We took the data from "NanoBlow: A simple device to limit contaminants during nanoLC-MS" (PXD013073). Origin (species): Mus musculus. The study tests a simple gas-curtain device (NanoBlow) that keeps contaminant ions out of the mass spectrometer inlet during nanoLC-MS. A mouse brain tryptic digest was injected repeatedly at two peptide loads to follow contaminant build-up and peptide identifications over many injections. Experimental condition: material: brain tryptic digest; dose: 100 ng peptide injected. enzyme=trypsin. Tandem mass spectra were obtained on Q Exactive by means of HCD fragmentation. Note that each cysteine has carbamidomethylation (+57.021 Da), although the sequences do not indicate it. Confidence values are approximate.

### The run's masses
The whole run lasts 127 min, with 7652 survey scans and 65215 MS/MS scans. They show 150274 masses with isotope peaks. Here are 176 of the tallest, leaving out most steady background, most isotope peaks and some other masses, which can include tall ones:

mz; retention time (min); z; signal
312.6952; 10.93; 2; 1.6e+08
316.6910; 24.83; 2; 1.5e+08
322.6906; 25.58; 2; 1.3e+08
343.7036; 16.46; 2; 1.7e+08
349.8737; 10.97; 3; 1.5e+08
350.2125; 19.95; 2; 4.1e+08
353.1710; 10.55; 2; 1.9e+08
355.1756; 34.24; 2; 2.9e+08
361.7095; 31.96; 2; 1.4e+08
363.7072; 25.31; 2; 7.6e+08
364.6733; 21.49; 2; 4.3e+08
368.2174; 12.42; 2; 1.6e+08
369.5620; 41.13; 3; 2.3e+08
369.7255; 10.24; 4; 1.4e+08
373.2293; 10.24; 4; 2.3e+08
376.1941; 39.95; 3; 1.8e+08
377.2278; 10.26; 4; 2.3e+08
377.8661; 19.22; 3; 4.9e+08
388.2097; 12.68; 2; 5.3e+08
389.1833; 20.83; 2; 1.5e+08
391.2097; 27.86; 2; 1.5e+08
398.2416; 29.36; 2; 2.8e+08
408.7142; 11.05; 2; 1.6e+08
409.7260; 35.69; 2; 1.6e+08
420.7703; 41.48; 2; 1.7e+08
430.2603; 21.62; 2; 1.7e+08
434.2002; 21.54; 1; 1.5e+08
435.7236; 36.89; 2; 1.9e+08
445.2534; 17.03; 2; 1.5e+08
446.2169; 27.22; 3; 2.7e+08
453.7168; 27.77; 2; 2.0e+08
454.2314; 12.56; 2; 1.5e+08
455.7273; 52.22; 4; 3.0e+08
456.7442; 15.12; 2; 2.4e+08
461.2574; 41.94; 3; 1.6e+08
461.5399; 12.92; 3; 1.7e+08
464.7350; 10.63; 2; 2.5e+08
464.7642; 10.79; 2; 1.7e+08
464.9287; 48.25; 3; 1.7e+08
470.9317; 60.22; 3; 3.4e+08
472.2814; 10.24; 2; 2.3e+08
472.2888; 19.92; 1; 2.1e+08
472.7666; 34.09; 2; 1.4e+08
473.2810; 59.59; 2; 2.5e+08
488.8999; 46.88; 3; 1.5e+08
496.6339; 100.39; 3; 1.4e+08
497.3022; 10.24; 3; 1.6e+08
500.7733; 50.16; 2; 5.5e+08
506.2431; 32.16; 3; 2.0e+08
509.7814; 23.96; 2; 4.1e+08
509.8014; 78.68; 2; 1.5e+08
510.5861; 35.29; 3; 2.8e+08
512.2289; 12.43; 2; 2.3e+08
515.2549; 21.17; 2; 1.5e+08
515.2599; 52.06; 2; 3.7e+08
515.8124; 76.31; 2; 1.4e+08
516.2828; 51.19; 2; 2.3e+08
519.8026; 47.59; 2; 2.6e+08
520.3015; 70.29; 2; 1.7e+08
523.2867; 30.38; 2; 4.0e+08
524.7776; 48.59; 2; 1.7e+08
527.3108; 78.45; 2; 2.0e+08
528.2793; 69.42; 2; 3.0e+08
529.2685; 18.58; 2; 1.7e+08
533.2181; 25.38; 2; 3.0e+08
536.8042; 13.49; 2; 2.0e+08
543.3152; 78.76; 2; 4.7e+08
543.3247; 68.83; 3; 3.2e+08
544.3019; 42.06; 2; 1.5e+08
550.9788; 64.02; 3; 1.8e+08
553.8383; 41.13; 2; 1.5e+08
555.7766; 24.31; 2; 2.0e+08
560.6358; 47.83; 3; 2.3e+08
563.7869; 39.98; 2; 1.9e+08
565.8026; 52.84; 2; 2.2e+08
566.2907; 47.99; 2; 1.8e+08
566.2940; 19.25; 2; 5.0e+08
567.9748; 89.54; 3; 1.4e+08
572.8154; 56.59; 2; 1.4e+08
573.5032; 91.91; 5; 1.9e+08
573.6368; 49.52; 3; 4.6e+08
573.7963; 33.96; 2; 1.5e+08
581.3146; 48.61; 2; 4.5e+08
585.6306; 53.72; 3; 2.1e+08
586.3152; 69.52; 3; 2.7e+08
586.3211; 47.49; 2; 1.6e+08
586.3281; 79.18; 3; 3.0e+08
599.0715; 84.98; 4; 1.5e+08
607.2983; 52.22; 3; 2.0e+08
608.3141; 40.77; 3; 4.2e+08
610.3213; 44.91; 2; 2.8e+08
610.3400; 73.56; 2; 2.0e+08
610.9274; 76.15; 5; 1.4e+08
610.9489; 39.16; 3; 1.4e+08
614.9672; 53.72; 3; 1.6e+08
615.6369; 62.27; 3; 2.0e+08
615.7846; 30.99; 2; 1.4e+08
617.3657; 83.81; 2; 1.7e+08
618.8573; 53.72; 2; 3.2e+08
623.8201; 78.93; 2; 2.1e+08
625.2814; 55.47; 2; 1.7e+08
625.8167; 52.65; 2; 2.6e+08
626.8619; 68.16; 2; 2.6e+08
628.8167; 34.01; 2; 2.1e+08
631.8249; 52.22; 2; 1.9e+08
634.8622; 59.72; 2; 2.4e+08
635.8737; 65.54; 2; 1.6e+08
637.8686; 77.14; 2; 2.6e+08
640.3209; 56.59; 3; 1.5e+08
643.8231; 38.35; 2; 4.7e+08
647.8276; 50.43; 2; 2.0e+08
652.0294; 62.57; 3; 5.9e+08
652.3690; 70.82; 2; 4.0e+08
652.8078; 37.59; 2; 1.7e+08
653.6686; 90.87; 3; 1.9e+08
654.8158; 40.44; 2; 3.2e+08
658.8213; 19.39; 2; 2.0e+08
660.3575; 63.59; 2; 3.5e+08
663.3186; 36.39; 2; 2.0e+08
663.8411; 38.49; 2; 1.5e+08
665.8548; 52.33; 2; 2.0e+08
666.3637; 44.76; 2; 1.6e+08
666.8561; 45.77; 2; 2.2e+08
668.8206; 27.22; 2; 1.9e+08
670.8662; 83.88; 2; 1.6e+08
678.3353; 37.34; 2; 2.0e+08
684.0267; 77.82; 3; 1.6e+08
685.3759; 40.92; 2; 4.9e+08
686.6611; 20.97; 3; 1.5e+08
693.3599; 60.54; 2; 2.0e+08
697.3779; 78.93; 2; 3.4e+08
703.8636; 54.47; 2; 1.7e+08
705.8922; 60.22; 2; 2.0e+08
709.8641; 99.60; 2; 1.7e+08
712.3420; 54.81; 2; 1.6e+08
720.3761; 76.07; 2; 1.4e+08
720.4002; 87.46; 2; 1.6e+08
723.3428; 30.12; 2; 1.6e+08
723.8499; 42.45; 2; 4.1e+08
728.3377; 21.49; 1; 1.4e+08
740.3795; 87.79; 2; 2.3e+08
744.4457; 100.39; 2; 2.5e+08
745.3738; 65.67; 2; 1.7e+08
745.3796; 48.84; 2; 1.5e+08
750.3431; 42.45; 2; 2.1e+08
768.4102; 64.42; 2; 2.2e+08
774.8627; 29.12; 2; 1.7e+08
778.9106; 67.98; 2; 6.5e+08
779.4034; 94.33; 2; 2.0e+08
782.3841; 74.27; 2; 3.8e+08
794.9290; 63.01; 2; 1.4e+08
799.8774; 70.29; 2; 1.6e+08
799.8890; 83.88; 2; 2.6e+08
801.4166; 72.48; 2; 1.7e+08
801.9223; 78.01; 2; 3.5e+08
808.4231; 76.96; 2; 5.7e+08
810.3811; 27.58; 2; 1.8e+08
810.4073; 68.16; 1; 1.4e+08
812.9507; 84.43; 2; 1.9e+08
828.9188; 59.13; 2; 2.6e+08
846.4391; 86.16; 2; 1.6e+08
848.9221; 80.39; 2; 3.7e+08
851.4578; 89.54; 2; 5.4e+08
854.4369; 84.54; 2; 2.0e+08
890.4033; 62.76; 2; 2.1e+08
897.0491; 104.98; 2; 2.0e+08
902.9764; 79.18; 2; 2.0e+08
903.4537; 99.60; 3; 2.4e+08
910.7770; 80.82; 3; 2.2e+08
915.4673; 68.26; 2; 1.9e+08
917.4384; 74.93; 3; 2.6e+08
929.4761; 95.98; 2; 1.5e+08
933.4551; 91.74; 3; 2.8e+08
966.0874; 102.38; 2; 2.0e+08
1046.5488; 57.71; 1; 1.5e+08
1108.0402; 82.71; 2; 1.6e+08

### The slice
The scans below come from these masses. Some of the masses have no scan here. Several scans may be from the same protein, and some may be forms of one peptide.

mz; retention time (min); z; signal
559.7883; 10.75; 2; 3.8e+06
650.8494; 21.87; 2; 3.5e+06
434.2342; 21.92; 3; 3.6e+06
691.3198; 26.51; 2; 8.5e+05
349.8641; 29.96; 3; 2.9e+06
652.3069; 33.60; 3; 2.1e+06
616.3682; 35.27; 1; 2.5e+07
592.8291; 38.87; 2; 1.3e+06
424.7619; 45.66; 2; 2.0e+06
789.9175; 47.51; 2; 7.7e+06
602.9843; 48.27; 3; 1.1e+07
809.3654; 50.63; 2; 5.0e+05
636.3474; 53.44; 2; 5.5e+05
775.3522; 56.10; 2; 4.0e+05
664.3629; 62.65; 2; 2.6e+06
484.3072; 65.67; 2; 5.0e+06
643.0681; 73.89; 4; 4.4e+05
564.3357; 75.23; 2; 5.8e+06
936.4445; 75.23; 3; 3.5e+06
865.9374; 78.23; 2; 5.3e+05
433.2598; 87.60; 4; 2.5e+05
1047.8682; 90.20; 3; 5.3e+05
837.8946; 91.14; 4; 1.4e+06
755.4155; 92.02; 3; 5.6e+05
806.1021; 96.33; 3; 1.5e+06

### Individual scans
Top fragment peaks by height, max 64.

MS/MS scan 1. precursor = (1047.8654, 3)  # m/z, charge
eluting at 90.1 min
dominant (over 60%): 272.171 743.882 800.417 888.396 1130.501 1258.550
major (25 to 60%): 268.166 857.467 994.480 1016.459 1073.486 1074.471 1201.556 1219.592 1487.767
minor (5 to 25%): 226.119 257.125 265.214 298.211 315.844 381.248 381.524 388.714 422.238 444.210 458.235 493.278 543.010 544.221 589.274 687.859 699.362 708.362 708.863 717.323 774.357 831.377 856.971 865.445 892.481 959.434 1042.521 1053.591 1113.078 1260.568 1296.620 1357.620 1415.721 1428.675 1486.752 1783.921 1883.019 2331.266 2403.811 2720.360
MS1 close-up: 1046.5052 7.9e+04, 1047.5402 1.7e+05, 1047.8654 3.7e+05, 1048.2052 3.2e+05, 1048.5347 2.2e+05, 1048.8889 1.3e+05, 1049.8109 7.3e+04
Assignment: [Carbamyl]-ASDKPGPGLEPQPVALLAVGAGGGAGGGGAMGEPR (very low) or ASDK[Carbamyl]PGPGLEPQPVALLAVGAGGGAGGGGAMGEPR (very low)
Too few site-determining ions to place the modification firmly.
Matched peaks under the best match: [(226.119, "int(PQ)"), (268.166, "int(PGL)"), (272.171, "y(2)"), (298.211, "int(ALL)"), (381.248, "int(PVAL)"), (422.238, "int(PQPV)"), (458.235, "y(4)"), (493.278, "int(PQPVA)"), (589.274, "y(5)"), (708.863, "b(14)++"), (717.323, "y(7)"), (774.357, "y(8)"), (831.377, "y(9)"), (857.467, "b(17)++"), (888.396, "y(10)"), (959.434, "y(11)"), (1016.459, "y(12)"), (1073.486, "y(13)"), (1130.501, "y(14)"), (1201.556, "y(15)"), (1258.550, "y(16)"), (1357.620, "y(17)"), (1428.675, "y(18)"), (1487.767, "b(15)")]

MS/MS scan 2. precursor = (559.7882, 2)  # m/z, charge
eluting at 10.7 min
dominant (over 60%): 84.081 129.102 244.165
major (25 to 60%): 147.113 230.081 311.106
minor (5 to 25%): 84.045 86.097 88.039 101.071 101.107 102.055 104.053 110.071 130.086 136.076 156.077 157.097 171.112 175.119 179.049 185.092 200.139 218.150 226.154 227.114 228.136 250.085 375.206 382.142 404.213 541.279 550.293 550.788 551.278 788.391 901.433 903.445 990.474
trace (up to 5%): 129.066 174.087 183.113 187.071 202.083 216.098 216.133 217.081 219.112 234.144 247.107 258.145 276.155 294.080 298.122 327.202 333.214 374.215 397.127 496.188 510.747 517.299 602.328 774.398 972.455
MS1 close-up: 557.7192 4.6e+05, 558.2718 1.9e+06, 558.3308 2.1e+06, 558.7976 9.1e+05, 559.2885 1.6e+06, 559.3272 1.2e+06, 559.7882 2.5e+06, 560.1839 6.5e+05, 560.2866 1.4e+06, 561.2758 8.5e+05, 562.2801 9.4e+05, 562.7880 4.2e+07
Assignment: KSEEQIGEAK (high)
Matched peaks: [(84.045, "imm(E-H2O)"), (84.081, "imm(K-NH3)"), (86.097, "imm(L/I)"), (101.071, "imm(Q)"), (101.107, "a(1)"), (102.055, "imm(E)"), (129.102, "y(1)-H2O"), (130.086, "y(1)-NH3"), (147.113, "y(1)"), (200.139, "y(2)-H2O"), (216.133, "b(2)"), (218.150, "y(2)"), (404.213, "y(4)"), (517.299, "y(5)"), (550.788, "precursor-H2O++"), (551.278, "precursor-NH3++"), (774.398, "y(7)"), (901.433, "b(8)"), (903.445, "y(8)"), (972.455, "b(9)"), (990.474, "y(9)")]

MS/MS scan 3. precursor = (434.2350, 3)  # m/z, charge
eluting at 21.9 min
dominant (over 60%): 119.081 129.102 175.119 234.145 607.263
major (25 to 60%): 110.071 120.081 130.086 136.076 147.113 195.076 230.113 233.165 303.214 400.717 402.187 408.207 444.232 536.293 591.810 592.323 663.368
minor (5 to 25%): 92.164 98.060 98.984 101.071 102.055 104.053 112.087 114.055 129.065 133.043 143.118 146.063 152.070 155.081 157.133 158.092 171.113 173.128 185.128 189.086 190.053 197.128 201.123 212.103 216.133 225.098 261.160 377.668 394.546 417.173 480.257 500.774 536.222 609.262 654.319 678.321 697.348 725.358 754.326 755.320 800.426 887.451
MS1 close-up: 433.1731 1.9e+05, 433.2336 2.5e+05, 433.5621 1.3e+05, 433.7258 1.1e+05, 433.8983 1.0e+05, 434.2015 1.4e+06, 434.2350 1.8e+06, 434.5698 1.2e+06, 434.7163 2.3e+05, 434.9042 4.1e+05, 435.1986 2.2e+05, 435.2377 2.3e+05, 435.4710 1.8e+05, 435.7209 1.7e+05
Assignment: TQALSHASSAISK (high)
Matched peaks: [(101.071, "imm(Q)"), (110.071, "imm(H)"), (129.102, "y(1)-H2O"), (130.086, "y(1)-NH3"), (147.113, "y(1)"), (201.123, "y(4)-NH3++"), (212.103, "b(2)-H2O"), (216.133, "y(2)-H2O"), (230.113, "b(2)"), (234.145, "y(2)"), (400.717, "y(8)++"), (444.232, "y(9)++"), (500.774, "y(10)++"), (536.293, "y(11)++"), (591.810, "y(12)-NH3++"), (592.323, "y(6)"), (663.368, "y(7)"), (800.426, "y(8)"), (887.451, "y(9)")]

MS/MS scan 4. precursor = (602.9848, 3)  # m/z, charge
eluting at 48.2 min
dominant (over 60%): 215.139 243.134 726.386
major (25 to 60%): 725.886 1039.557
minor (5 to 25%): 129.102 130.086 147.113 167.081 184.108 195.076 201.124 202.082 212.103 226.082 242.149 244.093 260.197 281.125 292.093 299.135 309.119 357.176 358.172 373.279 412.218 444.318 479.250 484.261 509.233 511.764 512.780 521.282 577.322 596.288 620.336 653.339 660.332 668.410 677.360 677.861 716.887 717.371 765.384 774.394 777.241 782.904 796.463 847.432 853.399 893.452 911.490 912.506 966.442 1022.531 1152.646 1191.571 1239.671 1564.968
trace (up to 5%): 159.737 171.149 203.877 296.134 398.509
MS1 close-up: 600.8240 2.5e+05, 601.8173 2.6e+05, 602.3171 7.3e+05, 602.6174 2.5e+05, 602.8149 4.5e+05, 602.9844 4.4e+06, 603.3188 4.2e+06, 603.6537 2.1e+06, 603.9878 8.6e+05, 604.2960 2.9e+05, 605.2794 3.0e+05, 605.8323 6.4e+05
Assignment: IENPNSLQDQSHALLK (high)
Matched peaks: [(129.102, "y(1)-H2O"), (130.086, "y(1)-NH3"), (147.113, "y(1)"), (184.108, "int(NP-CO)"), (201.124, "int(SL)"), (202.082, "int(NS)"), (212.103, "int(NP)"), (215.139, "a(2)"), (226.082, "int(EN-H2O)"), (242.149, "int(LQ)"), (243.134, "b(2)"), (244.093, "int(EN)"), (260.197, "y(2)"), (281.125, "int(PNS-H2O)"), (296.134, "int(SHA)"), (299.135, "int(PNS)"), (357.176, "b(3)"), (373.279, "y(3)"), (412.218, "int(PNSL)"), (444.318, "y(4)"), (484.261, "y(13)+++"), (511.764, "y(9)-NH3++"), (620.336, "y(11)++"), (668.410, "y(6)"), (677.360, "y(12)++"), (677.861, "y(12)++ iso1"), (716.887, "y(13)-H2O++"), (717.371, "y(13)-NH3++"), (725.886, "y(13)++"), (726.386, "y(13)++ iso1"), (774.394, "y(14)-NH3++"), (782.904, "y(14)++"), (796.463, "y(7)"), (847.432, "y(15)++"), (911.490, "y(8)"), (1022.531, "y(9)-NH3"), (1039.557, "y(9)"), (1152.646, "y(10)"), (1239.671, "y(11)")]

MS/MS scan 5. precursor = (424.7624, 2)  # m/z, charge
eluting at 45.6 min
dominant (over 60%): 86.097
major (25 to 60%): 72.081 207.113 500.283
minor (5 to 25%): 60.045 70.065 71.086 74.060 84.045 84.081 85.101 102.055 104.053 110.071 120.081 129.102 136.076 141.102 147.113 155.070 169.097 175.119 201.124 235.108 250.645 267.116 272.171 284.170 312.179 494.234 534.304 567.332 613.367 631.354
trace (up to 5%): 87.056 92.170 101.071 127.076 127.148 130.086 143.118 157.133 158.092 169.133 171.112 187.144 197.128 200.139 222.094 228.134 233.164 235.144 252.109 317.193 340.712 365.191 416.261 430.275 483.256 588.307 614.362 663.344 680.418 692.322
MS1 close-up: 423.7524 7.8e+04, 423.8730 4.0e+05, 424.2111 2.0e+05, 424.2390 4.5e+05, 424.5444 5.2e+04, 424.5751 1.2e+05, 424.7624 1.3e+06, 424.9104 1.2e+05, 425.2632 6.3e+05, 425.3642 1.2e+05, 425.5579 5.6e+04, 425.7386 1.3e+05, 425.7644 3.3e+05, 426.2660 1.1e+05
Assignment: PALHIAAR (medium)
Matched peaks: [(70.065, "imm(P)"), (86.097, "imm(L/I)"), (110.071, "imm(H)"), (141.102, "a(2)"), (158.092, "y(1)-NH3"), (169.097, "b(2)"), (175.119, "y(1)"), (284.170, "y(5)++"), (317.193, "y(3)"), (340.712, "y(6)++"), (430.275, "y(4)"), (567.332, "y(5)"), (680.418, "y(6)")]

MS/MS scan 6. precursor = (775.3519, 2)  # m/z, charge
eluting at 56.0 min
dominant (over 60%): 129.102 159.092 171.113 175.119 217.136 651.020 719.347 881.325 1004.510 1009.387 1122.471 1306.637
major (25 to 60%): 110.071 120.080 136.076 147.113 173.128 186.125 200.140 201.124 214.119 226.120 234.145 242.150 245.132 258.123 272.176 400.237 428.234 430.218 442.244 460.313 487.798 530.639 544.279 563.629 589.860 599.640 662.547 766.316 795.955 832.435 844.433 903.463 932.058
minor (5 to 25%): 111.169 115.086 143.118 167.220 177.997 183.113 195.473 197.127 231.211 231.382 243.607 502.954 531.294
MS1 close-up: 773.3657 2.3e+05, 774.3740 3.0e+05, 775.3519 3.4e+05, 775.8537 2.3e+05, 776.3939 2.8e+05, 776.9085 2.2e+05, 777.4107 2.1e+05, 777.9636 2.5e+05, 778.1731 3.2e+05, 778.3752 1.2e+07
Assignment: VAAWLQDSEEMDR (high)
Matched peaks: [(143.118, "a(2)"), (159.092, "imm(W)"), (171.113, "b(2)"), (175.119, "y(1)"), (242.150, "b(3)"), (400.237, "a(4)"), (428.234, "b(4)"), (442.244, "int(AAWL)"), (881.325, "y(7)"), (1009.387, "y(8)"), (1122.471, "y(9)")]

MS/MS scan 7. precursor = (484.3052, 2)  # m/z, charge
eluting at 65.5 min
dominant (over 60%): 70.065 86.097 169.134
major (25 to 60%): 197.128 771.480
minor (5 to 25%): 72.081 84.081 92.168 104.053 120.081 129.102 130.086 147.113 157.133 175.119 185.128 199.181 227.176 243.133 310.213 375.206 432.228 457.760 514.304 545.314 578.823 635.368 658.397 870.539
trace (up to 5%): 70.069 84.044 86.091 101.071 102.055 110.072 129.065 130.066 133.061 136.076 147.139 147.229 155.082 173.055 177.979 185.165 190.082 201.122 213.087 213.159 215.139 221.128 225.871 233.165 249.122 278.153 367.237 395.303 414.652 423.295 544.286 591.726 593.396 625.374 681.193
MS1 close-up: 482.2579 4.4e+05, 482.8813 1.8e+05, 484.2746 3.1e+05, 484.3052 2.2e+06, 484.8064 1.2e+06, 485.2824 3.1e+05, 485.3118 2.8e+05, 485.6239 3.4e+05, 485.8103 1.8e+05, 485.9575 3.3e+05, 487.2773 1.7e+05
Assignment: PVIILGPMK (high)
Matched peaks: [(70.065, "imm(P)"), (72.081, "imm(V)"), (84.081, "imm(K-NH3)"), (86.097, "imm(L/I)"), (104.053, "imm(M)"), (129.102, "y(1)-H2O"), (130.086, "y(1)-NH3"), (147.113, "y(1)"), (155.082, "int(GP)"), (169.134, "a(2)"), (185.165, "int(VI-CO)"), (197.128, "b(2)"), (199.181, "int(II-CO)"), (213.159, "int(VI)"), (227.176, "int(II)"), (278.153, "y(2)"), (310.213, "b(3)"), (375.206, "y(3)"), (395.303, "a(4)"), (423.295, "b(4)"), (432.228, "y(4)"), (545.314, "y(5)"), (593.396, "b(6)"), (658.397, "y(6)"), (771.480, "y(7)")]

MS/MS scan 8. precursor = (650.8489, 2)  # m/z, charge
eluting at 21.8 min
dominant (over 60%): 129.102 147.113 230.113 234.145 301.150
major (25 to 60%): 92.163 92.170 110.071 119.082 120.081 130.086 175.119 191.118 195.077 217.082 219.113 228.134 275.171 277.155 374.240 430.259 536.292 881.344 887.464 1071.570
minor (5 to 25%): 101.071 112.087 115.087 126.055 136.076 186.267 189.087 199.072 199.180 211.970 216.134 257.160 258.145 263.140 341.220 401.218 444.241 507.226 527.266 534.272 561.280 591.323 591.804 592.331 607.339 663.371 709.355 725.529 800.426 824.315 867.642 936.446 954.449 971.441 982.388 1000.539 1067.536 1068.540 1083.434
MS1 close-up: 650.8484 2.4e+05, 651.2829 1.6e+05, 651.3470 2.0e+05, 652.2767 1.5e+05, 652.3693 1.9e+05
The same neutral mass as scan 3, in a different charge state and at about the same time. Recurring here: that scan's y(1), y(2), y(6), y(7), y(8), y(9), y(9)++ and y(11)++.
Assignment: TQALSHASSAISK (high)
Matched peaks: [(101.071, "imm(Q)"), (110.071, "imm(H)"), (129.102, "y(1)-H2O"), (130.086, "y(1)-NH3"), (147.113, "y(1)"), (216.134, "y(2)-H2O"), (230.113, "b(2)"), (234.145, "y(2)"), (301.150, "b(3)"), (444.241, "y(9)++"), (534.272, "b(11)++"), (536.292, "y(11)++"), (591.323, "y(12)-H2O++"), (591.804, "y(12)-NH3++"), (592.331, "y(6)"), (663.371, "y(7)"), (709.355, "b(7)"), (800.426, "y(8)"), (887.464, "y(9)"), (936.446, "b(10)-H2O"), (954.449, "b(10)"), (1000.539, "y(10)"), (1067.536, "b(11)"), (1068.540, "b(11) iso1"), (1071.570, "y(11)")]

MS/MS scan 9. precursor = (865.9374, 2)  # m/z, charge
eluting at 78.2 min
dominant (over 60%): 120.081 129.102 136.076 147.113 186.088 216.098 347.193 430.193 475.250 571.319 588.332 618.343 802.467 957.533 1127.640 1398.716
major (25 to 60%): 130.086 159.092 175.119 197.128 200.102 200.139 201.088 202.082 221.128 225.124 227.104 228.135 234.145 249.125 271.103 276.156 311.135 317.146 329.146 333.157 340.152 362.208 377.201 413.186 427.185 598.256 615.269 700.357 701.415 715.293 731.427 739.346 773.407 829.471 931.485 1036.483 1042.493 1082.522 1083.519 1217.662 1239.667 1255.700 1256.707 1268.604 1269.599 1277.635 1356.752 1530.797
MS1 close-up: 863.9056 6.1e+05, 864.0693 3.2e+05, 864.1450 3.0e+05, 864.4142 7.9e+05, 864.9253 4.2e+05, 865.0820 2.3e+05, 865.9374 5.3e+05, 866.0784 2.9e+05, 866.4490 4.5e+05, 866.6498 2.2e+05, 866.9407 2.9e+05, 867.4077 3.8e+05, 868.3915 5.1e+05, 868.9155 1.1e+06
Assignment: [Gln->pyro-Glu]-QLDSSNSTIAILQTEK (fairly high)
Matched peaks: [(129.102, "y(1)-H2O"), (130.086, "y(1)-NH3"), (147.113, "y(1)"), (197.128, "a(2)"), (225.124, "b(2)"), (276.156, "y(2)"), (340.152, "b(3)"), (377.201, "y(3)"), (427.185, "b(4)"), (618.343, "y(5)"), (715.293, "b(7)"), (731.427, "y(6)"), (802.467, "y(7)"), (1217.662, "y(11)")]

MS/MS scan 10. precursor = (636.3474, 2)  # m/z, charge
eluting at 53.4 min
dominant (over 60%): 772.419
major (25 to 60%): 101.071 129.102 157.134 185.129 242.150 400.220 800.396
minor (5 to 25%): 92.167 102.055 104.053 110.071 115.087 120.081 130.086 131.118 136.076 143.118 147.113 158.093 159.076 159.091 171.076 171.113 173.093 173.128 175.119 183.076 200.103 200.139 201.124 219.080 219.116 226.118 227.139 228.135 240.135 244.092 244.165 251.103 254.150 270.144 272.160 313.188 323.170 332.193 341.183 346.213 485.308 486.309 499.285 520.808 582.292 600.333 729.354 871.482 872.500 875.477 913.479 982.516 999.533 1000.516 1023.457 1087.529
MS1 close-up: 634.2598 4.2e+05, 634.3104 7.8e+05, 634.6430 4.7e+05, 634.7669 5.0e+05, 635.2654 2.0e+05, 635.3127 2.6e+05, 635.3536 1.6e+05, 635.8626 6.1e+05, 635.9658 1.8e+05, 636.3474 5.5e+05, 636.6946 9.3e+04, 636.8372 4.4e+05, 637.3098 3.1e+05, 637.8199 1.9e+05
Assignment: LASSIAFSYNAK (fairly high)
Matched peaks: [(120.081, "imm(F)"), (129.102, "y(1)-H2O"), (130.086, "y(1)-NH3"), (136.076, "imm(Y)"), (147.113, "y(1)"), (157.134, "a(2)"), (185.129, "b(2)"), (200.139, "y(2)-H2O"), (201.124, "y(2)-NH3"), (244.165, "a(3)"), (254.150, "b(3)-H2O"), (272.160, "b(3)"), (332.193, "y(3)"), (341.183, "b(4)-H2O"), (582.292, "y(5)"), (729.354, "y(6)"), (800.396, "y(7)"), (913.479, "y(8)"), (982.516, "y(9)-H2O"), (1000.516, "y(9)"), (1087.529, "y(10)")]

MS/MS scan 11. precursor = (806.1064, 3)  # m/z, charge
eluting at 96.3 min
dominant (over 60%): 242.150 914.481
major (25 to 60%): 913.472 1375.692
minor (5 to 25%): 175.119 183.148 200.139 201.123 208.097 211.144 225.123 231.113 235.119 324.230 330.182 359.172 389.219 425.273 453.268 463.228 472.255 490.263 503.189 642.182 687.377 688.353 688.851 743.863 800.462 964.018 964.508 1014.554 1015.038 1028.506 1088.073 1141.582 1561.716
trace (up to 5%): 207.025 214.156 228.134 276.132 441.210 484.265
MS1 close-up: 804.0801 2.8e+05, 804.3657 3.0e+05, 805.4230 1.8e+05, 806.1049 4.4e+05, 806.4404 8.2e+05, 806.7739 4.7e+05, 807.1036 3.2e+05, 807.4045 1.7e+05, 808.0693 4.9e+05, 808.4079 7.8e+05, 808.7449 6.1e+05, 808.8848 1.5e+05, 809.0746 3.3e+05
Assignment: IQFTVPLLEPHLDPEAAEQIR (high)
Matched peaks: [(175.119, "y(1)"), (183.148, "int(PL-CO)"), (201.123, "int(TV)"), (211.144, "int(PL)"), (214.156, "a(2)"), (225.123, "b(2)-NH3"), (235.119, "int(PH)"), (242.150, "b(2)"), (276.132, "int(QF)"), (324.230, "int(PLL)"), (389.219, "b(3)"), (453.268, "int(PLLE)"), (463.228, "int(PHLD)"), (472.255, "b(4)-H2O"), (490.263, "b(4)"), (687.377, "y(6)"), (688.353, "y(12)++"), (688.851, "y(12)++ iso1"), (743.863, "y(13)-H2O++"), (913.472, "y(8)"), (914.481, "y(16)++"), (964.018, "y(17)++"), (1028.506, "y(9)"), (1088.073, "y(19)++"), (1141.582, "y(10)"), (1375.692, "y(12)")]

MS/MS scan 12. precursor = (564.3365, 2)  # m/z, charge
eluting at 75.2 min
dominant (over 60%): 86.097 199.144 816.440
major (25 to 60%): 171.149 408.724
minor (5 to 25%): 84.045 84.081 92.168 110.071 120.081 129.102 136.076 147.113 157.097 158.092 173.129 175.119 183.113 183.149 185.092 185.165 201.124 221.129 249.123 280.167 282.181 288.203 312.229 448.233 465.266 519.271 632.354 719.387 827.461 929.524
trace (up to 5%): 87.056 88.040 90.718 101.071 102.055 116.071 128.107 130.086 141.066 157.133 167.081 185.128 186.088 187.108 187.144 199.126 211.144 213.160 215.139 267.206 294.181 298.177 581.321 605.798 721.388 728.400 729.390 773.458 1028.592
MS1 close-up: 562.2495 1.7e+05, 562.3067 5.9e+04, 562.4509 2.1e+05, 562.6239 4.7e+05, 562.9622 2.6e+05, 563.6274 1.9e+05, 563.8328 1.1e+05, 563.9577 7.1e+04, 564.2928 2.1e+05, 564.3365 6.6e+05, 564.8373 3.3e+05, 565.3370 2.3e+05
Assignment: VVLPSLACLR (high)
Matched peaks: [(86.097, "imm(L/I)"), (157.097, "int(PS-CO)"), (157.133, "int(LA-CO)"), (158.092, "y(1)-NH3"), (167.081, "int(PS-H2O)"), (171.149, "a(2)"), (173.129, "int(SL-CO)"), (175.119, "y(1)"), (183.113, "int(SL-H2O)"), (183.149, "int(LP-CO)"), (185.092, "int(PS)"), (185.128, "int(LA)"), (185.165, "int(VL-CO)"), (199.144, "b(2)"), (201.124, "int(SL)"), (211.144, "int(LP)"), (213.160, "int(VL)"), (280.167, "int(LPS-H2O)"), (288.203, "y(2)"), (298.177, "int(LPS)"), (312.229, "b(3)"), (408.724, "y(7)++"), (448.233, "y(3)"), (465.266, "y(8)++"), (519.271, "y(4)"), (632.354, "y(5)"), (719.387, "y(6)"), (816.440, "y(7)"), (929.524, "y(8)"), (1028.592, "y(9)")]

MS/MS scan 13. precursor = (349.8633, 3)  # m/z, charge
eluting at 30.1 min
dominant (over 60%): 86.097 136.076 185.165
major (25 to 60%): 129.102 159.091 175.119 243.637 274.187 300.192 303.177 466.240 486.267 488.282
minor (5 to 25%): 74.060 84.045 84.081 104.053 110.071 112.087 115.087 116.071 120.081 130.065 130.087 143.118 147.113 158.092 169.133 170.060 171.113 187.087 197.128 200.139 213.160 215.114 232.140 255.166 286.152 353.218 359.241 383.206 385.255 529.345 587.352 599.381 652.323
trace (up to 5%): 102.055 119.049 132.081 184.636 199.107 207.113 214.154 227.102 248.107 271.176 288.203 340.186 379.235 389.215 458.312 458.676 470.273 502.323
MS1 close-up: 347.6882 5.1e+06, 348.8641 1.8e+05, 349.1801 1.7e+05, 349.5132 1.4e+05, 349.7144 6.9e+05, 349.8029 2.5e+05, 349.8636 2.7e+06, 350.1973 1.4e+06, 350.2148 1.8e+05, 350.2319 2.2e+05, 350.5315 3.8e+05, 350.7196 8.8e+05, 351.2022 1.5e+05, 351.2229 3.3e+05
Assignment: AKPVWYAGR (high)
Matched peaks: [(84.081, "imm(K-NH3)"), (112.087, "imm(R-NH3)"), (136.076, "imm(Y)"), (158.092, "y(1)-NH3"), (159.091, "imm(W)"), (175.119, "y(1)"), (200.139, "b(2)"), (215.114, "y(2)-NH3"), (232.140, "y(2)"), (286.152, "y(3)-NH3"), (303.177, "y(3)"), (379.235, "b(4)-NH3"), (383.206, "int(PVW)"), (466.240, "y(4)"), (652.323, "y(5)")]

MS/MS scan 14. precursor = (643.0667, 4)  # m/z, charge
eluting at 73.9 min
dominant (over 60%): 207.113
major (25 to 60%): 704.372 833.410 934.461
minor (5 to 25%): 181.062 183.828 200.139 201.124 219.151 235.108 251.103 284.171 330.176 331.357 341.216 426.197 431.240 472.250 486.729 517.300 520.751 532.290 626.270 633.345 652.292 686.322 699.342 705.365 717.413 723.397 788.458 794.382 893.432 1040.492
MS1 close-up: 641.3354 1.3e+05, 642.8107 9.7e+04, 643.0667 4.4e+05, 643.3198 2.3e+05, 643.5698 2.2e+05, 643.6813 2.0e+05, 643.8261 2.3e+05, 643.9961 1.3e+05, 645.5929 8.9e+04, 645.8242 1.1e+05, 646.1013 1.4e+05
Assignment: AYGNLGNTHYLLGNFTEATTFHK (fairly high)
Matched peaks: [(207.113, "a(2)"), (235.108, "b(2)"), (284.171, "y(2)"), (431.240, "y(3)"), (532.290, "y(4)"), (704.372, "y(6)"), (833.410, "y(7)"), (934.461, "y(8)")]

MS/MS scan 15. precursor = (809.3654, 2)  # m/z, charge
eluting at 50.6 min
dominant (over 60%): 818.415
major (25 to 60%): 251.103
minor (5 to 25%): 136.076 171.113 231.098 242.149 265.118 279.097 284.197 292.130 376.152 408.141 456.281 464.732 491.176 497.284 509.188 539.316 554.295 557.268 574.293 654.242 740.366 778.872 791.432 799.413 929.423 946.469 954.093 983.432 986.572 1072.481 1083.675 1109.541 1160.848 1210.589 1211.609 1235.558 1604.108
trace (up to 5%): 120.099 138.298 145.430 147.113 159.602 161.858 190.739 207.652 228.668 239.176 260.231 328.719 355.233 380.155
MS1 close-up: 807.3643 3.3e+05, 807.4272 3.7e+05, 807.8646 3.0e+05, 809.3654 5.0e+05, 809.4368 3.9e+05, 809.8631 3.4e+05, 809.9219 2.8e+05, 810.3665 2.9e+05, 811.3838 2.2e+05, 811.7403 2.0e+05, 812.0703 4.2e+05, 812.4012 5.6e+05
Assignment: DYETYQPFPNSTR (high)
Matched peaks: [(136.076, "imm(Y)"), (231.098, "int(ET)"), (251.103, "a(2)"), (265.118, "int(TY)"), (279.097, "b(2)"), (292.130, "int(YQ)"), (408.141, "b(3)"), (464.732, "y(8)-H2O++"), (491.176, "b(4)-H2O"), (509.188, "b(4)"), (557.268, "y(5)-NH3"), (574.293, "y(5)"), (654.242, "b(5)-H2O"), (818.415, "y(7)"), (946.469, "y(8)"), (1109.541, "y(9)"), (1210.589, "y(10)")]

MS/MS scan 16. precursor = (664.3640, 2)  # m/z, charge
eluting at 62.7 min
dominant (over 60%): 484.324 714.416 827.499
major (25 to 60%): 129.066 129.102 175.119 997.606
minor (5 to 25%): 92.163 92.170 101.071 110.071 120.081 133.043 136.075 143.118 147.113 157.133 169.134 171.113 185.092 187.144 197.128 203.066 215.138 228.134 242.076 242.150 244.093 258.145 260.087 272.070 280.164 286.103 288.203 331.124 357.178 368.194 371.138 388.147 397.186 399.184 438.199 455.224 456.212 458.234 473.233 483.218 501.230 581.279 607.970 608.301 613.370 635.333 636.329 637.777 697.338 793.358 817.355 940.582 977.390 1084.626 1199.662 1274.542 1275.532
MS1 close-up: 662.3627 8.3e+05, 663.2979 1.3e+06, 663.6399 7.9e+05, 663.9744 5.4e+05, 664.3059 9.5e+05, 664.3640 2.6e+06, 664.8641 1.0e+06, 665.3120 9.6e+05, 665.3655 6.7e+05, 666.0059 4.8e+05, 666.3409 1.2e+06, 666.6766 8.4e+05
Assignment: GADSGLLTEPVIR (high)
Matched peaks: [(101.071, "a(2)"), (129.066, "b(2)"), (143.118, "int(GL-CO)"), (169.134, "int(PV-CO)"), (171.113, "int(GL)"), (175.119, "y(1)"), (187.144, "int(LT-CO)"), (197.128, "int(PV)"), (203.066, "int(DS)"), (215.138, "int(LT)"), (242.076, "int(DSG-H2O)"), (244.093, "b(3)"), (258.145, "int(SGL)"), (260.087, "int(DSG)"), (288.203, "y(2)"), (331.124, "b(4)"), (388.147, "b(5)"), (473.233, "a(6)"), (483.218, "b(6)-H2O"), (484.324, "y(4)"), (501.230, "b(6)"), (613.370, "y(5)"), (714.416, "y(6)"), (827.499, "y(7)"), (940.582, "y(8)"), (997.606, "y(9)"), (1084.626, "y(10)"), (1199.662, "y(11)")]

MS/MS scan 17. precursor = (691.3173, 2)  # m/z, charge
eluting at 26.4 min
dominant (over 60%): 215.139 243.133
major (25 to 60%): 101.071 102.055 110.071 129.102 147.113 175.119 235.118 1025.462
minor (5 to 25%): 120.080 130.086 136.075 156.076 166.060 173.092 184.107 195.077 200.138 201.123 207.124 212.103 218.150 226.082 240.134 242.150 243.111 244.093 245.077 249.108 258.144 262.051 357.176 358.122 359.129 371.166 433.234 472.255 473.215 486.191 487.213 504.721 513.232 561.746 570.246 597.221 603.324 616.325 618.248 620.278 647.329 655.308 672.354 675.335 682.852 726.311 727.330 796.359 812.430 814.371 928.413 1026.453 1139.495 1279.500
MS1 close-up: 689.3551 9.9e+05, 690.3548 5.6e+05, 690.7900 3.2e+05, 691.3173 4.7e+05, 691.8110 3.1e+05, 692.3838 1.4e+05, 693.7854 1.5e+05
Against scan 4, this peptide measures about 425.31 Da lighter. Shared peaks include that scan's b(2) and b(3). Moved by the same mass, divided by the ion's charge: scan 4's y(10) to 727.330 (y(6) here), y(11) to 814.371 (y(7) here), y(13)++ to 513.232 (y(9)++ here).
Assignment: IENPNSLQDQSH (high)
Matched peaks: [(101.071, "imm(Q)"), (102.055, "imm(E)"), (110.071, "imm(H)"), (156.076, "y(1)"), (184.107, "int(NP-CO)"), (201.123, "int(SL)"), (212.103, "int(NP)"), (215.139, "a(2)"), (226.082, "int(EN-H2O)"), (242.150, "int(LQ)"), (243.111, "y(2)"), (243.133, "b(2)"), (244.093, "int(EN)"), (357.176, "b(3)"), (371.166, "y(3)"), (486.191, "y(4)"), (504.721, "y(9)-NH3++"), (513.232, "y(9)++"), (561.746, "y(10)-NH3++"), (597.221, "y(5)-NH3"), (655.308, "b(6)"), (727.330, "y(6)"), (796.359, "y(7)-H2O"), (814.371, "y(7)"), (928.413, "y(8)"), (1025.462, "y(9)"), (1139.495, "y(10)")]

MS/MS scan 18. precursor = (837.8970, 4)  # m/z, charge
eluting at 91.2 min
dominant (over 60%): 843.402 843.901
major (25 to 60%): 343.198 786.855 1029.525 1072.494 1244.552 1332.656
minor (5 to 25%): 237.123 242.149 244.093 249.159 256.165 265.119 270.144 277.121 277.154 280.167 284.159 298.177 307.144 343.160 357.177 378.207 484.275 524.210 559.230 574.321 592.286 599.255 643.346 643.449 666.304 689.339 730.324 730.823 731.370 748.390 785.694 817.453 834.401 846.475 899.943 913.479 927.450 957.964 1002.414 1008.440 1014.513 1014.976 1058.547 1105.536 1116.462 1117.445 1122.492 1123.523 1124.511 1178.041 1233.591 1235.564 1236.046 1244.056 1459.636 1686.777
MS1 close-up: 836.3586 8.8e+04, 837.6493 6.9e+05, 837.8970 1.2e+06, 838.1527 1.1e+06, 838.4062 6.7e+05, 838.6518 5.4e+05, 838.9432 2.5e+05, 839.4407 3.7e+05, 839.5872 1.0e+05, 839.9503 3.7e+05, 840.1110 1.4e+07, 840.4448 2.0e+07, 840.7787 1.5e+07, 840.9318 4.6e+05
Assignment: LSSPVTYIDQTDDN[Deamidated]IIIETLNHEHYECK (fairly high)
Matched peaks: [(270.144, "b(3)-H2O"), (280.167, "int(PVT-H2O)"), (298.177, "int(PVT)"), (307.144, "y(2)"), (357.177, "int(IDQ)"), (378.207, "int(TYI)"), (484.275, "b(5)"), (599.255, "y(4)"), (730.324, "y(11)++"), (730.823, "y(11)++ iso1"), (748.390, "b(7)"), (786.855, "y(12)++"), (834.401, "y(13)-H2O++"), (843.402, "y(13)++"), (843.901, "y(13)++ iso1"), (899.943, "y(14)++"), (1002.414, "y(7)"), (1014.976, "y(16)++"), (1072.494, "y(17)++"), (1116.462, "y(8)"), (1178.041, "y(19)-H2O++"), (1233.591, "b(22)-H2O++"), (1235.564, "y(20)-H2O++"), (1236.046, "y(20)-NH3++"), (1244.552, "y(20)++"), (1459.636, "y(11)")]

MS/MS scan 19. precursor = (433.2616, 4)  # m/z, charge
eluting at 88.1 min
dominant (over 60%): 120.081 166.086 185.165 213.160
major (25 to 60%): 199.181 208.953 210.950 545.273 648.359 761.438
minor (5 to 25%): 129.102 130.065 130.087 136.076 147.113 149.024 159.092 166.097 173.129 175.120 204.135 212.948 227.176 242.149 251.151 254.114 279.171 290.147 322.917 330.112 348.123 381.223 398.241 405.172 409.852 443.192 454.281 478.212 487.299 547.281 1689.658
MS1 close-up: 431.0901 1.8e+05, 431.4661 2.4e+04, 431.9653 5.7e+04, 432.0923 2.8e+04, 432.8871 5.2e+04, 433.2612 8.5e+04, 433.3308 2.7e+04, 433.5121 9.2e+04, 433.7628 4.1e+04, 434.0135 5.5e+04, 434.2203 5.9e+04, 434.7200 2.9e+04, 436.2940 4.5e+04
Assignment: LLGNM[Oxidation]IVIVLGHHLGK (high)
Matched peaks: [(129.102, "y(1)-H2O"), (130.087, "y(1)-NH3"), (147.113, "y(1)"), (199.181, "a(2)"), (204.135, "y(2)"), (227.176, "b(2)"), (381.223, "y(7)++"), (398.241, "b(4)"), (454.281, "y(4)"), (487.299, "y(9)++"), (545.273, "b(5)"), (648.359, "y(6)"), (761.438, "y(7)")]

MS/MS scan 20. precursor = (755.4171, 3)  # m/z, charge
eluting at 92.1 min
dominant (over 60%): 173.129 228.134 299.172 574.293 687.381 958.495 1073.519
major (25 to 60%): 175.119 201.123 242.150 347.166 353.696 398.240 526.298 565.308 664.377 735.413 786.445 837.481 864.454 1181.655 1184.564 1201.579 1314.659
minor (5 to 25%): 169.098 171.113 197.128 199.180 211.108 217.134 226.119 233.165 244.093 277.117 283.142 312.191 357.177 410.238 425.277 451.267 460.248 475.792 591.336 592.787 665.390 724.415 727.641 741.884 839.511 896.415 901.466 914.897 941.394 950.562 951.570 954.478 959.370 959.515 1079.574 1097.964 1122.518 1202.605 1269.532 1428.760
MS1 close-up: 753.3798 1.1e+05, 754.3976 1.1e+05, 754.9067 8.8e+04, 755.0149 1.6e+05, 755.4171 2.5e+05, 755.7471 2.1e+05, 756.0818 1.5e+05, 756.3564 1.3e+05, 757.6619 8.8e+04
Assignment: VQAVQPTLILQDGDVINLGDR (high)
Matched peaks: [(171.113, "int(AV)"), (175.119, "y(1)"), (211.108, "b(2)-NH3"), (226.119, "int(QP)"), (228.134, "b(2)"), (242.150, "int(LQ)"), (244.093, "int(QD)"), (299.172, "b(3)"), (312.191, "int(PTL)"), (347.166, "y(3)"), (357.177, "int(LQD)"), (398.240, "b(4)"), (425.277, "int(PTLI)"), (460.248, "y(4)"), (526.298, "b(5)"), (574.293, "y(5)"), (592.787, "y(11)-NH3++"), (687.381, "y(6)"), (786.445, "y(7)"), (837.481, "b(8)"), (901.466, "y(8)"), (950.562, "b(9)"), (951.570, "b(9) iso1"), (958.495, "y(9)"), (1073.519, "y(10)"), (1184.564, "y(11)-NH3"), (1201.579, "y(11)"), (1314.659, "y(12)")]

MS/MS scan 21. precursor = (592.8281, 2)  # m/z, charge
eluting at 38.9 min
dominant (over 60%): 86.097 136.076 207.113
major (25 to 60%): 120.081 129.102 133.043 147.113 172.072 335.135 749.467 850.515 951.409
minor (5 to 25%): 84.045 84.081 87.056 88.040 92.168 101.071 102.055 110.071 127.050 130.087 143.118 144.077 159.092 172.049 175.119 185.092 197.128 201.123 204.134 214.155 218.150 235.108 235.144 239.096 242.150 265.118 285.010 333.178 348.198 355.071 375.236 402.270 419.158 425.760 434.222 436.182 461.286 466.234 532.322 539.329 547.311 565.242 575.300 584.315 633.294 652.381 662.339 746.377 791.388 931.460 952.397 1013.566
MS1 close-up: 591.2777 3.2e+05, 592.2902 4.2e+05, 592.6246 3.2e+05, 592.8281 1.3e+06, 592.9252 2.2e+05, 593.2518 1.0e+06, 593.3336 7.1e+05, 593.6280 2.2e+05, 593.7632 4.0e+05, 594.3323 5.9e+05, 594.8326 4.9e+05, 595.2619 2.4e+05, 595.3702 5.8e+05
Assignment: NGYTPLHIAAK (high)
Matched peaks: [(84.081, "imm(K-NH3)"), (86.097, "imm(L/I)"), (87.056, "a(1)"), (110.071, "imm(H)"), (129.102, "y(1)-H2O"), (130.087, "y(1)-NH3"), (136.076, "imm(Y)"), (144.077, "a(2)"), (147.113, "y(1)"), (172.072, "b(2)"), (201.123, "y(2)-NH3"), (218.150, "y(2)"), (265.118, "int(YT)"), (335.135, "b(3)"), (375.236, "y(7)++"), (402.270, "y(4)"), (419.158, "b(4)-NH3"), (425.760, "y(8)++"), (436.182, "b(4)"), (461.286, "int(PLHI)"), (532.322, "int(PLHIA)"), (539.329, "y(5)"), (584.315, "precursor-NH3++"), (749.467, "y(7)"), (850.515, "y(8)")]
Another precursor seems to contribute: SFCEDLTEGK, charge 2, m/z 593.26; its peaks: y(2) 204.134, b(2) 235.108, y(3) 333.178, y(4) 434.222, y(5) 547.311, y(6) 662.339, y(8) 951.409

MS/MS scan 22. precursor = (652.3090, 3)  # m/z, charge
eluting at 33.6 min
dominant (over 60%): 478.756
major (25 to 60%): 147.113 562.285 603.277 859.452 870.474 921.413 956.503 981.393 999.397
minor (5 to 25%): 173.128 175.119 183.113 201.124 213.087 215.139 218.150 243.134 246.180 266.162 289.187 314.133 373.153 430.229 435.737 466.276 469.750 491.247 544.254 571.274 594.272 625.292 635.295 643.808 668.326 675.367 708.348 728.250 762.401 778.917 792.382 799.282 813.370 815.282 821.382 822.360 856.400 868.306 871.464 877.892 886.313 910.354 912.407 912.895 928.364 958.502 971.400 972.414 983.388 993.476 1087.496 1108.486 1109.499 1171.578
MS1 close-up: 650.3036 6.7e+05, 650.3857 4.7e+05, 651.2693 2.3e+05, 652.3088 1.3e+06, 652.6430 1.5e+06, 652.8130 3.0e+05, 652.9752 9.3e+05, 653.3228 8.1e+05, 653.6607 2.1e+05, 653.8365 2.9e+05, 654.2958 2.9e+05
Assignment: ISEDSN[Deamidated]HGSAPPSLASDAAK (fairly high)
Matched peaks: [(147.113, "y(1)"), (173.128, "a(2)"), (183.113, "b(2)-H2O"), (201.124, "b(2)"), (218.150, "y(2)"), (289.187, "y(3)"), (430.229, "y(9)++"), (469.750, "y(10)-H2O++"), (478.756, "y(10)++"), (491.247, "y(5)"), (562.285, "y(6)"), (571.274, "int(PSLASD)"), (675.367, "y(7)"), (762.401, "y(8)"), (813.370, "y(17)++"), (859.452, "y(9)"), (877.892, "y(18)++"), (910.354, "b(9)-H2O"), (912.407, "y(19)-H2O++"), (912.895, "y(19)-NH3++"), (921.413, "y(19)++"), (928.364, "b(9)"), (956.503, "y(10)"), (971.400, "a(10)"), (981.393, "b(10)-H2O"), (999.397, "b(10)")]

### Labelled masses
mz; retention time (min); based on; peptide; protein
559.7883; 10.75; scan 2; KSEEQIGEAK; Ank2
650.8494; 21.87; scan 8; TQALSHASSAISK; Homer1
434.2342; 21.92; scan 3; TQALSHASSAISK; Homer1
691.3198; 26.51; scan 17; IENPNSLQDQSH; Ank2
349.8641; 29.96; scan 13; AKPVWYAGR; Ogdh
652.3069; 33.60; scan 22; ISEDSN[Deamidated]HGSAPPSLASDAAK; Plcb1
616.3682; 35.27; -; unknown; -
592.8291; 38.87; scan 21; NGYTPLHIAAK; Ank2 (or a close relative)
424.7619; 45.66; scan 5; PALHIAAR (uncertain); Ank2 (or a close relative), if the peptide is right
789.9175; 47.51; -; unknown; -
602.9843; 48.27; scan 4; IENPNSLQDQSHALLK; Ank2
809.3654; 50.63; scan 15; DYETYQPFPNSTR; Ctnnd2
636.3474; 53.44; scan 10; LASSIAFSYNAK; Nbea
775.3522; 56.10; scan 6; VAAWLQDSEEMDR; Osbpl6
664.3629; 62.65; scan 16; GADSGLLTEPVIR; Ank2
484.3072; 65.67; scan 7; PVIILGPMK; Dlg1 (or a close relative)
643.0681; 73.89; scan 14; AYGNLGNTHYLLGNFTEATTFHK; Gpsm1
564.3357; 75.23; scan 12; VVLPSLACLR; Plcb1
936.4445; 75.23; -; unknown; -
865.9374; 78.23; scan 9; [Gln->pyro-Glu]-QLDSSNSTIAILQTEK; Uso1
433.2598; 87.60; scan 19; LLGNM[Oxidation]IVIVLGHHLGK; Hbb-b1 (or a close relative)
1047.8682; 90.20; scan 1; [Carbamyl]-ASDKPGPGLEPQPVALLAVGAGGGAGGGGAMGEPR (only a guess); Nbea, if the peptide is right
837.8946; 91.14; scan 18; LSSPVTYIDQTDDN[Deamidated]IIIETLNHEHYECK; Maoa
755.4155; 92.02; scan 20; VQAVQPTLILQDGDVINLGDR; Mblac2
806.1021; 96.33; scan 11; IQFTVPLLEPHLDPEAAEQIR; Ppp1r1a

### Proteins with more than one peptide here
- Scans 2, 4, 16, 17 and 21: 5 peptides of Ankyrin-2 (Ank2, Q8C8R3). These scans cover residues 628-638, 2216-2225, 2636-2648 and 3556-3571 of its 3898 residues. 1 of the peptides could also come from a close relative. Scan 5 may belong here too.
- Scans 12 and 22: 2 peptides of 1-phosphatidylinositol 4,5-bisphosphate phosphodiesterase beta-1 (Plcb1, Q9Z1B3). These scans cover residues 737-746 and 1173-1192 of its 1216 residues.